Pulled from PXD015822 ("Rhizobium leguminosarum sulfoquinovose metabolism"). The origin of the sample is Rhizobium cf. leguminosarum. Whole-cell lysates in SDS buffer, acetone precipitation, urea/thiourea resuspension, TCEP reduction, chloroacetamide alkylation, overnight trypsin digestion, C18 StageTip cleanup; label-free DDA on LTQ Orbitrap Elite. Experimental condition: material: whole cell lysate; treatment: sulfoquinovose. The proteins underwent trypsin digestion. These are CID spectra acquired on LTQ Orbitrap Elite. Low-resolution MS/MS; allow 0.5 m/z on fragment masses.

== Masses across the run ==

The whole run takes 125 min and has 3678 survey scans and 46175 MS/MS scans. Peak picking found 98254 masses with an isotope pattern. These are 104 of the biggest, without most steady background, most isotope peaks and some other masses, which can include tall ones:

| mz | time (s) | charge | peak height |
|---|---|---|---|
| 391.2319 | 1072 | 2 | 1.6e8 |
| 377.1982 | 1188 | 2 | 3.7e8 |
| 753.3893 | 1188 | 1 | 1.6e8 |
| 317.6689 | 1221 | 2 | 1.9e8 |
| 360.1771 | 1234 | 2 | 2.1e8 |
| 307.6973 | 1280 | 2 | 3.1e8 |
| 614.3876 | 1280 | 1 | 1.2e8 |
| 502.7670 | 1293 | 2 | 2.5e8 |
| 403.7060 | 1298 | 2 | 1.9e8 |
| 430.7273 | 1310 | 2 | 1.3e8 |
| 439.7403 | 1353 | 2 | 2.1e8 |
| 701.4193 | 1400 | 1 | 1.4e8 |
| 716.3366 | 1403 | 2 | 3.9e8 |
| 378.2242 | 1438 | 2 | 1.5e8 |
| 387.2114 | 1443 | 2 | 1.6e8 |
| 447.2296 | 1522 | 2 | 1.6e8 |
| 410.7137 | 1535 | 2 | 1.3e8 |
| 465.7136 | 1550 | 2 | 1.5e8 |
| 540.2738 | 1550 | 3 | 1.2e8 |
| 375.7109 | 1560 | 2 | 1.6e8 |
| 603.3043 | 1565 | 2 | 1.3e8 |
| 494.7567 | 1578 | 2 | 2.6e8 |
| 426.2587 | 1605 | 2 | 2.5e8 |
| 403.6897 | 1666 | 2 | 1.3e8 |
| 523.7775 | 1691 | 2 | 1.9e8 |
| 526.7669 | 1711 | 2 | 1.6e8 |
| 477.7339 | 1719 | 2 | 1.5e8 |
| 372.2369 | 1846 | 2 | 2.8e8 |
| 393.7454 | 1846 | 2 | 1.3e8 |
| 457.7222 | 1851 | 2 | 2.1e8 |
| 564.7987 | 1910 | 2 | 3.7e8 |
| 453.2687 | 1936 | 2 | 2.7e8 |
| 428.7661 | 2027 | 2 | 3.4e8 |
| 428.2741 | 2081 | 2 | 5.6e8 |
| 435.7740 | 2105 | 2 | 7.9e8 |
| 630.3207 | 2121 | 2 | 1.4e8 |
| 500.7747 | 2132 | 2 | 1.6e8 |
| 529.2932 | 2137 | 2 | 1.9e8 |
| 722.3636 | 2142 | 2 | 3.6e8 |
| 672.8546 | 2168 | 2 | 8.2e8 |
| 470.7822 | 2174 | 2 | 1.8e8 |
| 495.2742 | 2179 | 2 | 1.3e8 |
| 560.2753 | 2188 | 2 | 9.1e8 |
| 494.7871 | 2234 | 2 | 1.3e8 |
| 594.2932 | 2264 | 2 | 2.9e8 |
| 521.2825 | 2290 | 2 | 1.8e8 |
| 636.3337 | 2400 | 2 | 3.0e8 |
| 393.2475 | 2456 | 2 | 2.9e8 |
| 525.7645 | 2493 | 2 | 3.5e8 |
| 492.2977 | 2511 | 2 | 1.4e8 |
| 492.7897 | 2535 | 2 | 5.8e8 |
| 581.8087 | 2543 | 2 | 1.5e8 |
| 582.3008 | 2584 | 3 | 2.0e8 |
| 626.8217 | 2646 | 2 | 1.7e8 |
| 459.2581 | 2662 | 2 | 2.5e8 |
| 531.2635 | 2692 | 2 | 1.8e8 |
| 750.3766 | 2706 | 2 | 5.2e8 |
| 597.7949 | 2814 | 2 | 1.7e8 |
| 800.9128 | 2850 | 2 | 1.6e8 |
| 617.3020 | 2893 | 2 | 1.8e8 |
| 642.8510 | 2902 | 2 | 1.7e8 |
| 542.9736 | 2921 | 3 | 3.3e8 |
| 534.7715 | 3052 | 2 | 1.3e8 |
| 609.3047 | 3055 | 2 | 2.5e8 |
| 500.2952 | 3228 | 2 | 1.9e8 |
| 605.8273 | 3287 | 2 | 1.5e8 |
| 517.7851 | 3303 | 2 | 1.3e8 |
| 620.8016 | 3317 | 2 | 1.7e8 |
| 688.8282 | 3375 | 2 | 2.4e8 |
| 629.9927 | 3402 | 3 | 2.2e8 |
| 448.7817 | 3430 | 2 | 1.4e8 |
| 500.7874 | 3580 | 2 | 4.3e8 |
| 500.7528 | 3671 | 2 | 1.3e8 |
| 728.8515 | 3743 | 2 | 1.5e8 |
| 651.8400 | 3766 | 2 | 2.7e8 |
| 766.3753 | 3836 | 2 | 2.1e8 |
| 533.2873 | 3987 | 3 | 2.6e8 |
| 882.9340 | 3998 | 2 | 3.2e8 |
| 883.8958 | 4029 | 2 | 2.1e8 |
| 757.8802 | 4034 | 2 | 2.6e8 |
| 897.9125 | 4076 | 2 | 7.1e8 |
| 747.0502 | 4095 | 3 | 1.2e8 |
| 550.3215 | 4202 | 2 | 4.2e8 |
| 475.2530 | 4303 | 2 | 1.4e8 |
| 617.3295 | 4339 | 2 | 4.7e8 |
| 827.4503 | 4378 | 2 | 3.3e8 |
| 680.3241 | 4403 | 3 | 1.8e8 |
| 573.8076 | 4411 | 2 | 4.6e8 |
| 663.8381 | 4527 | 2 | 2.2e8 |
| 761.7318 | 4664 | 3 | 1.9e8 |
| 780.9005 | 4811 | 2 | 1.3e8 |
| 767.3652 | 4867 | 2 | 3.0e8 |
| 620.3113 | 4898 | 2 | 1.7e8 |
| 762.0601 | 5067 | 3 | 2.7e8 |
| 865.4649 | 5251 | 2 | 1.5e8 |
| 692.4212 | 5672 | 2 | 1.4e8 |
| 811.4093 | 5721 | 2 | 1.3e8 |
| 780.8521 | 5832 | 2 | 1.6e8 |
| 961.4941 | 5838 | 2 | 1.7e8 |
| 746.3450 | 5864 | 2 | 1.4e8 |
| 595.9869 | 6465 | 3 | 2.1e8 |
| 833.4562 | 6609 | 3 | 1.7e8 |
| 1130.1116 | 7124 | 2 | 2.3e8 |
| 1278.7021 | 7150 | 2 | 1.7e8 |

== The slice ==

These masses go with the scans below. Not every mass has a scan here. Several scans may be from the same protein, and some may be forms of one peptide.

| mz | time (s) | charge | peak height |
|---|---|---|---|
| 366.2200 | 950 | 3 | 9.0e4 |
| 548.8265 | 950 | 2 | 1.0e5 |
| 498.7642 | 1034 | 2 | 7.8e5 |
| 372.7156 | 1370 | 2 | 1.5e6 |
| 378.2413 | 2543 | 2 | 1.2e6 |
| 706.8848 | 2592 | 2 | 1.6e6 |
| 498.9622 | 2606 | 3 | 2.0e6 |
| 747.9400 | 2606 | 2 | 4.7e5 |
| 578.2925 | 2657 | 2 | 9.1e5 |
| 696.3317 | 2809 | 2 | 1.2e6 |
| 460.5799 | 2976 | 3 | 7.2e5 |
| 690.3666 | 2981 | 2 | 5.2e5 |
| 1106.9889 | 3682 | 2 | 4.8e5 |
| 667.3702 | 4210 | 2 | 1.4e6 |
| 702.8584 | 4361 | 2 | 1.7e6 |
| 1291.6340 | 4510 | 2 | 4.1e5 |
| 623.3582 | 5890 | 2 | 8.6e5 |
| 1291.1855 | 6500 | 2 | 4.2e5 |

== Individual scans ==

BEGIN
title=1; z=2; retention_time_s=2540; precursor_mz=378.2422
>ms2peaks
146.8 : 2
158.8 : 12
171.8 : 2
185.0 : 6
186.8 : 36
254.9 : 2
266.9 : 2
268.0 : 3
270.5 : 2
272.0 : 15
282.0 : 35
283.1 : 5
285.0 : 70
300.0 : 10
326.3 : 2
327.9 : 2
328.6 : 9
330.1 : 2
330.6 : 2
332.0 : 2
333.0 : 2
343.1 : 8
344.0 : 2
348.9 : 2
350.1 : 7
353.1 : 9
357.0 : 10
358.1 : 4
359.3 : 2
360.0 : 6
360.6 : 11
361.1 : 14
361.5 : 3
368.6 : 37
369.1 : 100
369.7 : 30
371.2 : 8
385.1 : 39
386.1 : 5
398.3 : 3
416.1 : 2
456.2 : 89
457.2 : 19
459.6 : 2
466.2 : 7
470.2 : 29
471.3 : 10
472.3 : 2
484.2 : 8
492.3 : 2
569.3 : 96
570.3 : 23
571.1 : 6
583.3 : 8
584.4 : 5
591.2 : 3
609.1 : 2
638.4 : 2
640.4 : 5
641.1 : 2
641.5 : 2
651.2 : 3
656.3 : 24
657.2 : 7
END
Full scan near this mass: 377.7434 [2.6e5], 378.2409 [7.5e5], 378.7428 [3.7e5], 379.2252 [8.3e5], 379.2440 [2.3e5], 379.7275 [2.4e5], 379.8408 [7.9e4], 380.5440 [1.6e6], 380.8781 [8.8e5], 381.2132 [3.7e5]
Ion assignments: 385.1 y3 +LPR, 456.2 y4 +A, 569.3 y5 +I, 285.0 y5++, 656.3 y6 +S, 328.6 y6++, 186.8 b2 +VS, 300.0 b3 +I, 371.2 b4 +A, 484.2 b5 +L, 282.0 b3-H2O, 353.1 b4-H2O, 466.2 b5-H2O, 158.8 a2, 272.0 y2 or a3, 369.1 prec-H2O++, 386.1 y3 isotope, 457.2 y4 isotope, 570.3 y5 isotope, 657.2 y6 isotope
Hits:
1. VSIALPR 80%
2. VSIAIPR 20%
From: Efflux pump membrane transporter (A4A59_02835, A0A154IGD5, Rhizobium leguminosarum)

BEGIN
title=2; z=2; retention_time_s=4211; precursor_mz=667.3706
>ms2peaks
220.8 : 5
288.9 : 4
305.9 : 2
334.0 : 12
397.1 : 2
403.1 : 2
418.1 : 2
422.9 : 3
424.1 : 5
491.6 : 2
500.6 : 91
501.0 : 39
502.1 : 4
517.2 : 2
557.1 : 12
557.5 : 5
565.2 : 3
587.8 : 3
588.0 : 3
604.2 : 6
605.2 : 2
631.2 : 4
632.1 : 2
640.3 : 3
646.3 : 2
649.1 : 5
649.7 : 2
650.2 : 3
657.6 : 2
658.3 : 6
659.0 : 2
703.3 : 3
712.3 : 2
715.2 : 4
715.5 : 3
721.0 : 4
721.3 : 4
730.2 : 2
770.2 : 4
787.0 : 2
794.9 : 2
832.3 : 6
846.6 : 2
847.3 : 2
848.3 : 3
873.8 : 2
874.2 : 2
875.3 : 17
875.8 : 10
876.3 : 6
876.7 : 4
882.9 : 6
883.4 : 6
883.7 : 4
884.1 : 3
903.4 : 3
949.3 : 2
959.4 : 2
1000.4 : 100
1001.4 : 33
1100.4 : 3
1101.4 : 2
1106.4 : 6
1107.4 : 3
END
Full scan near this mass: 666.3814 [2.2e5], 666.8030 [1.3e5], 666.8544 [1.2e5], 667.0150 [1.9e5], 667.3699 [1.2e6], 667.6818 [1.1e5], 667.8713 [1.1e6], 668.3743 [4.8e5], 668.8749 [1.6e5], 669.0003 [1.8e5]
Ion assignments: 418.1 y4, 517.2 y5 +V, 604.2 y6 +S, 703.3 y7 +V, 832.3 y8 +E, 903.4 y9 +A, 1000.4 y10 +P, 500.6 y10++, 557.1 y11++ +I, 334.0 b3 +YGI, 502.1 b5 +PA, 631.2 b6 +E, 730.2 b7 +V, 1100.4 b11, 712.3 b7-H2O, 305.9 a3, 403.1 a4, 959.4 a10, 658.3 prec-H2O++, 605.2 y6 isotope, 632.1 b6 isotope, 1001.4 y10 isotope, 1101.4 b11 isotope
Hits:
1. YGIPAEVSVALSK 99%
From: Ribose 1,5-bisphosphate phosphokinase PhnN (phnN, A0A7Y2W8C7, Rhizobium laguerreae)

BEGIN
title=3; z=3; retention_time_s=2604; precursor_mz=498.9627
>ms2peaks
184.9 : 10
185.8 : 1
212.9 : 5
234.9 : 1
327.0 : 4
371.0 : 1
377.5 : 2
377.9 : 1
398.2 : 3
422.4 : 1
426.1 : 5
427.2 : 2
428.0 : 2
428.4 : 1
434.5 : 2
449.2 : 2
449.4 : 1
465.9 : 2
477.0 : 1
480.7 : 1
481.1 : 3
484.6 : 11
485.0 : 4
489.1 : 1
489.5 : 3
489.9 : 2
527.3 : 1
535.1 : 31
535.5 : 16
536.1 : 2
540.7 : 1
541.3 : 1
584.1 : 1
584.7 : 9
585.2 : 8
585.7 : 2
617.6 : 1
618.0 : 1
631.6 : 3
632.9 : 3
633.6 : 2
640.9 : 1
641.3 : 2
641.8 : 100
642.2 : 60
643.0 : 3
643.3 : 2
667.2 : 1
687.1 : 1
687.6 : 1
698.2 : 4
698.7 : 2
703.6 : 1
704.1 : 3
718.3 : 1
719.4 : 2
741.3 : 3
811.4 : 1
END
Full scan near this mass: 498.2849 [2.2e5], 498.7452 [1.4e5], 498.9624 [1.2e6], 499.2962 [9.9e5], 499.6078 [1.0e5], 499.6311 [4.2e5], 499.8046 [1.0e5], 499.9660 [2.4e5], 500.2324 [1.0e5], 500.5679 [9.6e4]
Ion assignments: 741.3 y7, 449.2 y8++ +R, 484.6 y9++ +A, 535.1 y10++ +T, 584.7 y11++ +V, 641.8 y12++ +N, 698.2 y13++ +I, 212.9 b2 +VI, 327.0 b3 +N, 377.5 b7++, 184.9 a2
Hits:
1. VINVTARPEVLAGR 99%
From: Ribose 1,5-bisphosphate phosphokinase PhnN (phnN, A0A7Y2W8C7, Rhizobium laguerreae)

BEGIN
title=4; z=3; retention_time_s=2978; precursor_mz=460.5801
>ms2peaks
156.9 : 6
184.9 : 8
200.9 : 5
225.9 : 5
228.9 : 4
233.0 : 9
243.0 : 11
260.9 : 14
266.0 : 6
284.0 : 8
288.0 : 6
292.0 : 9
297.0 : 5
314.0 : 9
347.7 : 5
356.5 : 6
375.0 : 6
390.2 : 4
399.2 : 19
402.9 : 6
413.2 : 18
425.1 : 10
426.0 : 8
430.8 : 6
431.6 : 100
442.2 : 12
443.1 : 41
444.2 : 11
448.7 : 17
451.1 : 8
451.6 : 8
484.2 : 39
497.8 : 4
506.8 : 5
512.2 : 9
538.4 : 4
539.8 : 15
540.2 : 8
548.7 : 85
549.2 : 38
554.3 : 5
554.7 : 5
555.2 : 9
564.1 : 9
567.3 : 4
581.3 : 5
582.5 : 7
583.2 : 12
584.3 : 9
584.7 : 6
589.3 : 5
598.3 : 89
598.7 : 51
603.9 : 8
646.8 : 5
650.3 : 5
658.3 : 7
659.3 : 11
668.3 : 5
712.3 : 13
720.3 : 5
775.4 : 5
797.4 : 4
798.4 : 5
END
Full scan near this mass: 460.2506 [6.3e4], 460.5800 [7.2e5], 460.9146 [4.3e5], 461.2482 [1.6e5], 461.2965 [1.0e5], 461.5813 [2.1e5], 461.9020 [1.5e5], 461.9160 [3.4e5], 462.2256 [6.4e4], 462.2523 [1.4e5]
Ion assignments: 425.1 y3 +HLR, 512.2 y4 +S, 583.2 y5 +A, 712.3 y6 +E, 448.7 y8++ +AI, 548.7 y10++ +EA, 598.3 y11++ +V, 646.8 y12++ +P, 431.6 y12+++, 284.0 b3 +SPV, 555.2 b6 +EAA, 668.3 b7 +I, 797.4 b8 +E, 539.8 y10-H2O++, 399.2 b8++ or y11+++, 413.2 b4 or y7++, 484.2 b5 or y9++
Hits:
1. SPVEAAIEASHLR 99%
From: Efflux pump membrane transporter (A4A59_02835, A0A154IGD5, Rhizobium leguminosarum)

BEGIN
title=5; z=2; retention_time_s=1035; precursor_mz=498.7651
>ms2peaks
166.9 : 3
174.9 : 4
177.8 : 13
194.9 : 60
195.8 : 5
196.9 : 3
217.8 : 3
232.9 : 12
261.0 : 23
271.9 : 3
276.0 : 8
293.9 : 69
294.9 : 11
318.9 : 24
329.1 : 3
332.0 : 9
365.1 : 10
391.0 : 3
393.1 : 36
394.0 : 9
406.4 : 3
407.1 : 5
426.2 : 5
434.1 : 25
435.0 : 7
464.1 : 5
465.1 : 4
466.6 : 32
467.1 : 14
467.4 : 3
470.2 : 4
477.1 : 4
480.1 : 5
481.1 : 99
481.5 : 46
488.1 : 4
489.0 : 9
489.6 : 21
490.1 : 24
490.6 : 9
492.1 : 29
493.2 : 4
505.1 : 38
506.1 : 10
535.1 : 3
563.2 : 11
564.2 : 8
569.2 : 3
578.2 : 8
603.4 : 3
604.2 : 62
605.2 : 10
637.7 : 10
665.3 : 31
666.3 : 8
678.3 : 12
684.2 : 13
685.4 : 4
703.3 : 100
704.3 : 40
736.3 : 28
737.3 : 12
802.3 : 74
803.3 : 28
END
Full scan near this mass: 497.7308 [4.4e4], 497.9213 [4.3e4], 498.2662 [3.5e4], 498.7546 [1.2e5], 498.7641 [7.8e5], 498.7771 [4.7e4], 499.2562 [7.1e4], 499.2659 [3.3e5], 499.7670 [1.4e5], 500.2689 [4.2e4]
Ion assignments: 174.9 y1 +R, 318.9 y3 +GS, 434.1 y4 +N[Deamidated], 505.1 y5 +A, 604.2 y6 +V, 703.3 y7 +V, 802.3 y8 +V, 470.2 y9++ +H, 194.9 b2 +GH, 293.9 b3 +V, 393.1 b4 +V, 492.1 b5 +V, 563.2 b6 +A, 678.3 b7 +N[Deamidated], 488.1 y5-NH3, 276.0 b3-H2O, 166.9 a2, 365.1 a4, 489.6 prec-H2O++, 394.0 b4 isotope, 435.0 y4 isotope, 493.2 b5 isotope, 506.1 y5 isotope, 605.2 y6 isotope, 704.3 y7 isotope, 803.3 y8 isotope
Hits:
1. GHVVVAN[Deamidated]GSR 99%
From: Ribose 1,5-bisphosphate phosphokinase PhnN (phnN, A0A7Y2W8C7, Rhizobium laguerreae)

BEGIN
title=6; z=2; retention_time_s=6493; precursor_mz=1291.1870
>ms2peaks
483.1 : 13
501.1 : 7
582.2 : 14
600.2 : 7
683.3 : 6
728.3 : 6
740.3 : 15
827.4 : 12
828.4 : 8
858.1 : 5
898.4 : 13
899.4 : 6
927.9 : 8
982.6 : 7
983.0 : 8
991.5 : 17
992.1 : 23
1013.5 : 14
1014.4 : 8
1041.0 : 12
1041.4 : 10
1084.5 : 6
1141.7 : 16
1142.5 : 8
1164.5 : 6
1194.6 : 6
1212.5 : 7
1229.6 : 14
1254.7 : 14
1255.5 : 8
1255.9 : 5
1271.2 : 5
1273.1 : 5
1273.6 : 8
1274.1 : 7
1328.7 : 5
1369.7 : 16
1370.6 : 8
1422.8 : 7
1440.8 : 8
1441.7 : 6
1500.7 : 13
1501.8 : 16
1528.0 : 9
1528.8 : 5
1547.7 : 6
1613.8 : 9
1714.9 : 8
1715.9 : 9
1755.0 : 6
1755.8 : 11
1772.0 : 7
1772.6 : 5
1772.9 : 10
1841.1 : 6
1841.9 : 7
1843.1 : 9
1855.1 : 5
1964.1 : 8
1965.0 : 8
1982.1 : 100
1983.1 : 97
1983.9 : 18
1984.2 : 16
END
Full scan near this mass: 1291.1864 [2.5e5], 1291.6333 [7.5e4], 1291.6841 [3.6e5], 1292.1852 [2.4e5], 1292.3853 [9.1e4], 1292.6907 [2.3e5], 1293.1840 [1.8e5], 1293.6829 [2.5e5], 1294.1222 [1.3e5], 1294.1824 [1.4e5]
Ion assignments: 683.3 y6, 740.3 y7 +G, 827.4 y8 +S, 898.4 y9 +A, 1013.5 y10 +D, 1141.7 y11 +Q, 1254.7 y12 +I, 1369.7 y13 +D, 1500.7 y14 +M, 1613.8 y15 +L, 1714.9 y16 +T, 858.1 y16++, 1772.0 y17 +G, 1982.1 y19 +PL, 991.5 y19++, 1041.0 y20++ +V, 501.1 b6, 600.2 b7 +V, 1440.8 b15, 1755.0 b18 +QDA, 1841.9 b19 +S, 1964.1 y19-H2O, 982.6 y19-H2O++, 483.1 b6-H2O, 582.2 b7-H2O, 1194.6 b13-H2O, 1422.8 b15-H2O, 828.4 y8 isotope, 899.4 y9 isotope, 1014.4 y10 isotope, 1255.5 y12 isotope, 1370.6 y13 isotope, 1441.7 b15 isotope, 1715.9 y16 isotope, 1983.1 y19 isotope
Hits:
1. SATGALVPLGTLMDIQDASGPALVQR 99%
From: Efflux pump membrane transporter (A4A59_02835, A0A154IGD5, Rhizobium leguminosarum)

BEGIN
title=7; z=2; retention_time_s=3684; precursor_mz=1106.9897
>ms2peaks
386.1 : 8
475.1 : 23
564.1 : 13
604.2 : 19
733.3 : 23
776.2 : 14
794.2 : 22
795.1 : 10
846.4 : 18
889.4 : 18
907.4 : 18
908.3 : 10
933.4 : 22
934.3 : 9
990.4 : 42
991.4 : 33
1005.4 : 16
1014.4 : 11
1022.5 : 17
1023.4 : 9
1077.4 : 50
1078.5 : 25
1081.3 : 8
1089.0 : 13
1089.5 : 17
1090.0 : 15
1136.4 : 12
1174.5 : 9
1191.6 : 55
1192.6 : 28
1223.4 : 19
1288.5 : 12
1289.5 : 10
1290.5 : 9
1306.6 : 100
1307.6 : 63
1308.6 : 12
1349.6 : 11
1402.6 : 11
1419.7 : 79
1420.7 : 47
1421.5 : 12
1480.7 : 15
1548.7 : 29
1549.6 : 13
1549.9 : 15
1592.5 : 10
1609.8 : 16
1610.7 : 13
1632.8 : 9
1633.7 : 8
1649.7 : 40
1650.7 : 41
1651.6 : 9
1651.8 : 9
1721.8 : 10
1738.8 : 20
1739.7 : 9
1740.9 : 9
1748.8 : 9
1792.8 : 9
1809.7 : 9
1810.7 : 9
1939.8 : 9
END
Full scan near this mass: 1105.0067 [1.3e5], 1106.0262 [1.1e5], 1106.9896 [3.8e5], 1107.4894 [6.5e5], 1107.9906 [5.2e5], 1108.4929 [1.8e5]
Ion assignments: 475.1 y4, 604.2 y5 +E, 733.3 y6 +E, 846.4 y7 +L, 933.4 y8 +S, 990.4 y9 +G, 1077.4 y10 +S, 1191.6 y11 +N, 1306.6 y12 +D, 1419.7 y13 +L, 1548.7 y14 +E, 1649.7 y15 +T, 1748.8 y16 +V, 564.1 b5, 794.2 b7 +TE, 907.4 b8 +L, 1022.5 b9 +D, 1136.4 b10 +N, 1223.4 b11 +S, 1480.7 b14 +GSL, 1609.8 b15 +E, 1738.8 b16 +E, 1809.7 b17 +A, 1402.6 y13-NH3, 1632.8 y15-NH3, 889.4 b8-H2O, 1349.6 b13-H2O, 1792.8 b17-NH3, 795.1 b7 isotope, 908.3 b8 isotope, 934.3 y8 isotope, 991.4 y9 isotope, 1023.4 b9 isotope, 1192.6 y11 isotope, 1307.6 y12 isotope, 1420.7 y13 isotope, 1549.6 y14 isotope, 1610.7 b15 isotope, 1633.7 y15-NH3 isotope, 1650.7 y15 isotope, 1739.7 b16 isotope, 1810.7 b17 isotope
Hits:
1. GEYDVTELDNSGSLEEAEQK 99%
From: Ribose 1,5-bisphosphate phosphokinase PhnN (phnN, A0A7Y2W8C7, Rhizobium laguerreae)

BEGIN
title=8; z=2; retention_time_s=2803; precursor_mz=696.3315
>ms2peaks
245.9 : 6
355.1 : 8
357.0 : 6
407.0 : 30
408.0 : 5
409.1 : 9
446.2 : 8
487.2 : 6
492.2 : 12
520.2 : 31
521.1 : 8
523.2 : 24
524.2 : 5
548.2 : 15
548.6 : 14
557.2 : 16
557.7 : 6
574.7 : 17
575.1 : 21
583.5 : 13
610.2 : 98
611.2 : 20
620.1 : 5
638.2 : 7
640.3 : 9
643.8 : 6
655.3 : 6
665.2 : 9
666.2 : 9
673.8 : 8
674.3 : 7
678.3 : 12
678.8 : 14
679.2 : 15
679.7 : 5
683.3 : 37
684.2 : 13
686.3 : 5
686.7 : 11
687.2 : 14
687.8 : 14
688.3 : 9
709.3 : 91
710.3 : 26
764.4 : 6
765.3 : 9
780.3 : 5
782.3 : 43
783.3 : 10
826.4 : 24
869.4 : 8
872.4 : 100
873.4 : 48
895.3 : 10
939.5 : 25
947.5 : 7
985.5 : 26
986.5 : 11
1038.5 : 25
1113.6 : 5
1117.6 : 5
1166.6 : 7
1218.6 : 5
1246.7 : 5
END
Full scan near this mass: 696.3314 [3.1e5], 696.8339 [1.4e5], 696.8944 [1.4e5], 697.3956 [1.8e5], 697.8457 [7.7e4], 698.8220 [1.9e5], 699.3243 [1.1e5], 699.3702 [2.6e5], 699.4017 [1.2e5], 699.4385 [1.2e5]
Ion assignments: 409.1 y3 +YAR, 523.2 y4 +N, 610.2 y5 +S, 709.3 y6 +V, 355.1 y6++, 872.4 y7 +Y, 985.5 y8 +L, 1113.6 y9 +Q, 557.2 y9++, 407.0 b3 +YDQ, 520.2 b4 +L, 683.3 b5 +Y, 782.3 b6 +V, 869.4 b7 +S, 548.2 y9-H2O++, 665.2 b5-H2O, 666.2 b5-NH3, 764.4 b6-H2O, 765.3 b6-NH3, 492.2 a4, 655.3 a5, 687.2 prec-H2O++, 408.0 b3 isotope, 521.1 b4 isotope, 524.2 y4 isotope, 611.2 y5 isotope, 684.2 b5 isotope, 710.3 y6 isotope, 783.3 b6 isotope, 873.4 y7 isotope, 986.5 y8 isotope
Hits:
1. YDQLYVSNYAR 99%
From: Efflux pump membrane transporter (A4A59_02835, A0A154IGD5, Rhizobium leguminosarum)

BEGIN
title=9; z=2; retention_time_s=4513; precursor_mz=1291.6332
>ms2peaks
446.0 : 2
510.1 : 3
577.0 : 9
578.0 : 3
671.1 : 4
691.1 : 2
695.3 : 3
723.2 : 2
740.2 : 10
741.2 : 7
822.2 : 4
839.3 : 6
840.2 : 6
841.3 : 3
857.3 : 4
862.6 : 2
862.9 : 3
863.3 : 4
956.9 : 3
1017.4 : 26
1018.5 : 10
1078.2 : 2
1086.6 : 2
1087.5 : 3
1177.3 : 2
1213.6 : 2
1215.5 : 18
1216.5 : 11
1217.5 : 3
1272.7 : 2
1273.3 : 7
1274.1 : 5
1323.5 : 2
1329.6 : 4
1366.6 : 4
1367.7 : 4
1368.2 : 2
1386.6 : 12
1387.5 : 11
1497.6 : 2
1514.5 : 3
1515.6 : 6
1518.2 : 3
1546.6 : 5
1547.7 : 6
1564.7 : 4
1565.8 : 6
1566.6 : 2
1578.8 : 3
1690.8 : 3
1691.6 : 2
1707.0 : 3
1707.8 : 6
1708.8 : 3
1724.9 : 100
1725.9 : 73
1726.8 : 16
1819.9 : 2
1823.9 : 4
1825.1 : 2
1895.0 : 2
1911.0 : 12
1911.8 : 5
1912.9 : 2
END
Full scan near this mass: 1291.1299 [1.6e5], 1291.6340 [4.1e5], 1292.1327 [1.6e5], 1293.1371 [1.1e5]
Ion assignments: 863.3 y9, 1017.4 y11 +PG, 1215.5 y13 +PT, 1329.6 y14 +N, 1386.6 y15 +G, 1724.9 y18 +PLQ, 862.9 y18++, 1823.9 y19 +V, 1911.0 y20 +S, 671.1 b5, 857.3 b7 +SV, 1366.6 b12, 1564.7 b14 +PT, 1819.9 b17 +PGT, 1497.6 y16-NH3, 1707.8 y18-NH3, 740.2 b6-H2O, 839.3 b7-H2O, 840.2 b7-NH3, 1546.6 b14-H2O, 1547.7 b14-NH3, 1690.8 a16, 841.3 b7-NH3 isotope, 1018.5 y11 isotope, 1216.5 y13 isotope, 1367.7 b12 isotope, 1387.5 y15 isotope, 1708.8 y18-NH3 isotope, 1725.9 y18 isotope, 1911.8 y20 isotope
Hits:
1. YNMYVSVPLQGNPTPGTSTGDAIAK selected as M+1 90%
From: Efflux pump membrane transporter (A4A59_02835, A0A154IGD5, Rhizobium leguminosarum)

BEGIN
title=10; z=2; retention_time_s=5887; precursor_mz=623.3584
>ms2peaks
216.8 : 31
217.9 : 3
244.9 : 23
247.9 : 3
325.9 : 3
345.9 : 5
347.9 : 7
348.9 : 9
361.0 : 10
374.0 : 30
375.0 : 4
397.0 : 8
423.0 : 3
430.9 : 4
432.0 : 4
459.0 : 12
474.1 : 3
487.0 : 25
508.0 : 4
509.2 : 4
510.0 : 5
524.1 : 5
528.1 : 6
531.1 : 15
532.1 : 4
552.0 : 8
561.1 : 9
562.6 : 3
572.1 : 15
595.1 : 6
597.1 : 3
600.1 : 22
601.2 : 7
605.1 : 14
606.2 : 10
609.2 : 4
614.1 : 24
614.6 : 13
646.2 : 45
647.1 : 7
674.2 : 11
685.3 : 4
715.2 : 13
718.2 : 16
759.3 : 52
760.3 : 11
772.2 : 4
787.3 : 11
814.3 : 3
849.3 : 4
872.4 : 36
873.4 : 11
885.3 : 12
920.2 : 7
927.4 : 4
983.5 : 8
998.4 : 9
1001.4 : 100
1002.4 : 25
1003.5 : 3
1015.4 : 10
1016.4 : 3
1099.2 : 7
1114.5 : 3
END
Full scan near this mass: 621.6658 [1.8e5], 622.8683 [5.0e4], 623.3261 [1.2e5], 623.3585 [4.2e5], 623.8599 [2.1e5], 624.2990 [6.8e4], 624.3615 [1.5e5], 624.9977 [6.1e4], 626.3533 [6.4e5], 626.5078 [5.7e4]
Ion assignments: 247.9 y2 +TK, 361.0 y3 +L, 474.1 y4 +L, 531.1 y5 +G, 646.2 y6 +D, 759.3 y7 +L, 872.4 y8 +I, 1001.4 y9 +E, 1114.5 y10 +I, 244.9 b2 +MI, 374.0 b3 +E, 487.0 b4 +I, 600.1 b5 +L, 715.2 b6 +D, 772.2 b7 +G, 885.3 b8 +L, 998.4 b9 +L, 216.8 a2, 459.0 a4, 572.1 a5, 614.1 prec-H2O++, 375.0 b3 isotope, 532.1 y5 isotope, 601.2 b5 isotope, 647.1 y6 isotope, 760.3 y7 isotope, 873.4 y8 isotope, 1002.4 y9 isotope
Hits:
1. MIEILDGLLTK 99%
From: Ribose 1,5-bisphosphate phosphokinase PhnN (phnN, A0A7Y2W8C7, Rhizobium laguerreae)

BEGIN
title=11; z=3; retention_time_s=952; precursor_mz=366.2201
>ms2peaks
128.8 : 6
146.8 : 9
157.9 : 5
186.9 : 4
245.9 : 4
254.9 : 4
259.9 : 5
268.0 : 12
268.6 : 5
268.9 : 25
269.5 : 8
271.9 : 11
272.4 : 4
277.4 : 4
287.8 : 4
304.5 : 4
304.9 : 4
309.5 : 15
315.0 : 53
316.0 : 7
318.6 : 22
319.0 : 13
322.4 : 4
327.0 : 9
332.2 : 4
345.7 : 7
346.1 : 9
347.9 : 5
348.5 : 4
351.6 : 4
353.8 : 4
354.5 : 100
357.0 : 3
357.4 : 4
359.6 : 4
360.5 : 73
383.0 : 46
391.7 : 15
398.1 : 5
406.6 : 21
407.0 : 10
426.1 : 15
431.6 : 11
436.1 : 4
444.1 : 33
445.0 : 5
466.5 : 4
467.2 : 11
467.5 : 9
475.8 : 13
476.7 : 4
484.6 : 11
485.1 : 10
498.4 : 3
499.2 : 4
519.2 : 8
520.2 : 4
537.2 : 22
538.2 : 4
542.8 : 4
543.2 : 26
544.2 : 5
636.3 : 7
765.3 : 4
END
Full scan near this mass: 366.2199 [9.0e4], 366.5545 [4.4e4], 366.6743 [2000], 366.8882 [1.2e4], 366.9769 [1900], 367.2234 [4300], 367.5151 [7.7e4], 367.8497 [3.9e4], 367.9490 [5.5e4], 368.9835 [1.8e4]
Ion assignments: 146.8 y1 +K, 315.0 y3 +PA, 444.1 y4 +E, 543.2 y5 +V, 271.9 y5++, 406.6 y8++ +PAT, 484.6 y9++ +R, 327.0 b6++, 391.7 b7++ +E, 426.1 y4-H2O, 268.0 b2-NH3, 436.1 b4-NH3, 383.0 b7-H2O++ or b7-NH3++, 475.8 b9++ or y9-H2O++, 360.5 prec-H2O+++, 445.0 y4 isotope, 544.2 y5 isotope
Hits:
1. KRPATVEPAK 99%
From: Efflux pump membrane transporter (A4A59_02835, A0A154IGD5, Rhizobium leguminosarum)

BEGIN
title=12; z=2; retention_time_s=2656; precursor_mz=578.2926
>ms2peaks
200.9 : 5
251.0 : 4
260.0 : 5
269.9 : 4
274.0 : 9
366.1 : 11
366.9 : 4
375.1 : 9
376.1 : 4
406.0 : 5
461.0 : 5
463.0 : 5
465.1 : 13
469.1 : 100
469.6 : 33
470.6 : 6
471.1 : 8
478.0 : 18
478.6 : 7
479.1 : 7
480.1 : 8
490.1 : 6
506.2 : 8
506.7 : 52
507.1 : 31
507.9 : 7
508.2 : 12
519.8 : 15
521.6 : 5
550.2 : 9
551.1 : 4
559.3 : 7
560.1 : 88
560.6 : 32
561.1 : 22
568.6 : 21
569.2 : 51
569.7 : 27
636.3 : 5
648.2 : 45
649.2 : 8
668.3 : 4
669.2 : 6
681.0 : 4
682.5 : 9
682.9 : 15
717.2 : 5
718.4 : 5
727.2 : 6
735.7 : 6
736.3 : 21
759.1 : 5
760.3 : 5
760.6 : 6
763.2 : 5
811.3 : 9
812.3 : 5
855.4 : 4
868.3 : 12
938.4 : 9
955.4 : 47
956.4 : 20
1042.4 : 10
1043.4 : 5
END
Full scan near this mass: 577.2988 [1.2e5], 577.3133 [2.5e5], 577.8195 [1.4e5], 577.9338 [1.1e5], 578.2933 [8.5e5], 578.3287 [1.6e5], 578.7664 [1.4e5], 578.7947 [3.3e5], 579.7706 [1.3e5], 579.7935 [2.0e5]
Ion assignments: 274.0 y2 +VR, 375.1 y3 +T, 648.2 y5 +SW, 811.3 y6 +Y, 868.3 y7 +G, 955.4 y8 +S, 478.0 y8++, 1042.4 y9 +S, 521.6 y9++, 200.9 b2 +LS, 938.4 y8-NH3, 469.1 y8-H2O++, 490.1 b5-H2O, 763.2 b7-H2O, 260.0 a3, 480.1 a5, 569.2 prec-H2O++, 649.2 y5 isotope, 812.3 y6 isotope, 956.4 y8 isotope, 1043.4 y9 isotope
Hits:
1. LSSGYSWTVR 99%
From: Efflux pump membrane transporter (A4A59_02835, A0A154IGD5, Rhizobium leguminosarum)

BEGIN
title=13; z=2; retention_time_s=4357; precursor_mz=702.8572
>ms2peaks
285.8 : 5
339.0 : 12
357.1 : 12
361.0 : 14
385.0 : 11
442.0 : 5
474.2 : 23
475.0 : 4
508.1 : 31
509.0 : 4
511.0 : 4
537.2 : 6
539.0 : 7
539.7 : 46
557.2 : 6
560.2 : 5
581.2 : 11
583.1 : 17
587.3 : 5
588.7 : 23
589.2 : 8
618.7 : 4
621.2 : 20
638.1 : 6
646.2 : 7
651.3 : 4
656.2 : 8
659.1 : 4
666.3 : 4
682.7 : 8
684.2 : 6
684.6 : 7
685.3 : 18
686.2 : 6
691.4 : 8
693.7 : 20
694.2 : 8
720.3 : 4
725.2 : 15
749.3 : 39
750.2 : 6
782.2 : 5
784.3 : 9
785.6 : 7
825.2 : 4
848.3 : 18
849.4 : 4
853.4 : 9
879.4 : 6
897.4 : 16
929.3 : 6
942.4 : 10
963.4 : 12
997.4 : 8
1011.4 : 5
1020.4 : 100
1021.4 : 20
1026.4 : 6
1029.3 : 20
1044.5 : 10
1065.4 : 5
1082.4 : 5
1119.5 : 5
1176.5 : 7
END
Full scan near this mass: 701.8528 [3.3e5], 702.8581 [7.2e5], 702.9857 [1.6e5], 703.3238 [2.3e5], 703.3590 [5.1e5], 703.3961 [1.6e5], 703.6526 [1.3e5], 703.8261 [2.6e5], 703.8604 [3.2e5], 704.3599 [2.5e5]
Ion assignments: 361.0 y3 +GER, 508.1 y4 +F, 621.2 y5 +I, 749.3 y6 +Q, 848.3 y7 +V, 963.4 y8 +D, 1020.4 y9 +G, 1119.5 y10 +V, 560.2 y10++, 1176.5 y11 +G, 588.7 y11++, 646.2 y12++ +D, 385.0 b4, 442.0 b5 +G, 557.2 b6 +D, 656.2 b7 +V, 784.3 b8 +Q, 897.4 b9 +I, 1044.5 b10 +F, 879.4 b9-H2O, 1026.4 b10-H2O, 357.1 a4, 693.7 prec-H2O++, 509.0 y4 isotope, 750.2 y6 isotope, 849.4 y7 isotope, 1021.4 y9 isotope
Hits:
1. LDGVGDVQIFGER 50%
2. LDGVGDVQLFGER 50%
From: Efflux pump membrane transporter (A4A59_02835, A0A154IGD5, Rhizobium leguminosarum)

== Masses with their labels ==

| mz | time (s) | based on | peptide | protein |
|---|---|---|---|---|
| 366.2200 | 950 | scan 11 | KRPATVEPAK | Efflux pump membrane transporter (A0A154IGD5) |
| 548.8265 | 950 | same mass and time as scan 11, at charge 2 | KRPATVEPAK | Efflux pump membrane transporter (A0A154IGD5) |
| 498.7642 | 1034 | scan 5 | GHVVVAN[Deamidated]GSR | phnN |
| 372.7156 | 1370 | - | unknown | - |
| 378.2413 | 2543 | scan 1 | VSIALPR (I or L uncertain) | Efflux pump membrane transporter (A0A154IGD5) |
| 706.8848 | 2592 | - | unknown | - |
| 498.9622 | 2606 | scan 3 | VINVTARPEVLAGR | phnN |
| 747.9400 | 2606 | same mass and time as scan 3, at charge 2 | VINVTARPEVLAGR | phnN |
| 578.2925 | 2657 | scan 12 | LSSGYSWTVR | Efflux pump membrane transporter (A0A154IGD5) |
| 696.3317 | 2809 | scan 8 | YDQLYVSNYAR | Efflux pump membrane transporter (A0A154IGD5) |
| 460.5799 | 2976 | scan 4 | SPVEAAIEASHLR | Efflux pump membrane transporter (A0A154IGD5) |
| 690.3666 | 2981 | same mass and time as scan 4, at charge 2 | SPVEAAIEASHLR | Efflux pump membrane transporter (A0A154IGD5) |
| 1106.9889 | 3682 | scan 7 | GEYDVTELDNSGSLEEAEQK | phnN |
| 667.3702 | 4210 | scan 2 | YGIPAEVSVALSK | phnN |
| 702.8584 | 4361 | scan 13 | LDGVGDVQIFGER (I or L uncertain) | Efflux pump membrane transporter (A0A154IGD5) |
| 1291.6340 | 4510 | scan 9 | YNMYVSVPLQGNPTPGTSTGDAIAK selected as M+1 | Efflux pump membrane transporter (A0A154IGD5) |
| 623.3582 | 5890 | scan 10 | MIEILDGLLTK | phnN |
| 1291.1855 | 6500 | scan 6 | SATGALVPLGTLMDIQDASGPALVQR | Efflux pump membrane transporter (A0A154IGD5) |

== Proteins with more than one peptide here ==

- Scans 1, 4, 6, 8, 9, 11, 12 and 13: 8 peptides of Efflux pump membrane transporter (A4A59_02835, A0A154IGD5, Rhizobium leguminosarum). These scans cover residues 113-119, 151-161, 171-183, 530-539, 802-852, 968-980 and 1044-1053 of its 1062 residues.
- Scans 2, 3, 5, 7 and 10: 5 peptides of Ribose 1,5-bisphosphate phosphokinase PhnN (phnN, A0A7Y2W8C7, Rhizobium laguerreae). These scans cover residues 91-113, 128-141 and 166-196 of its 198 residues.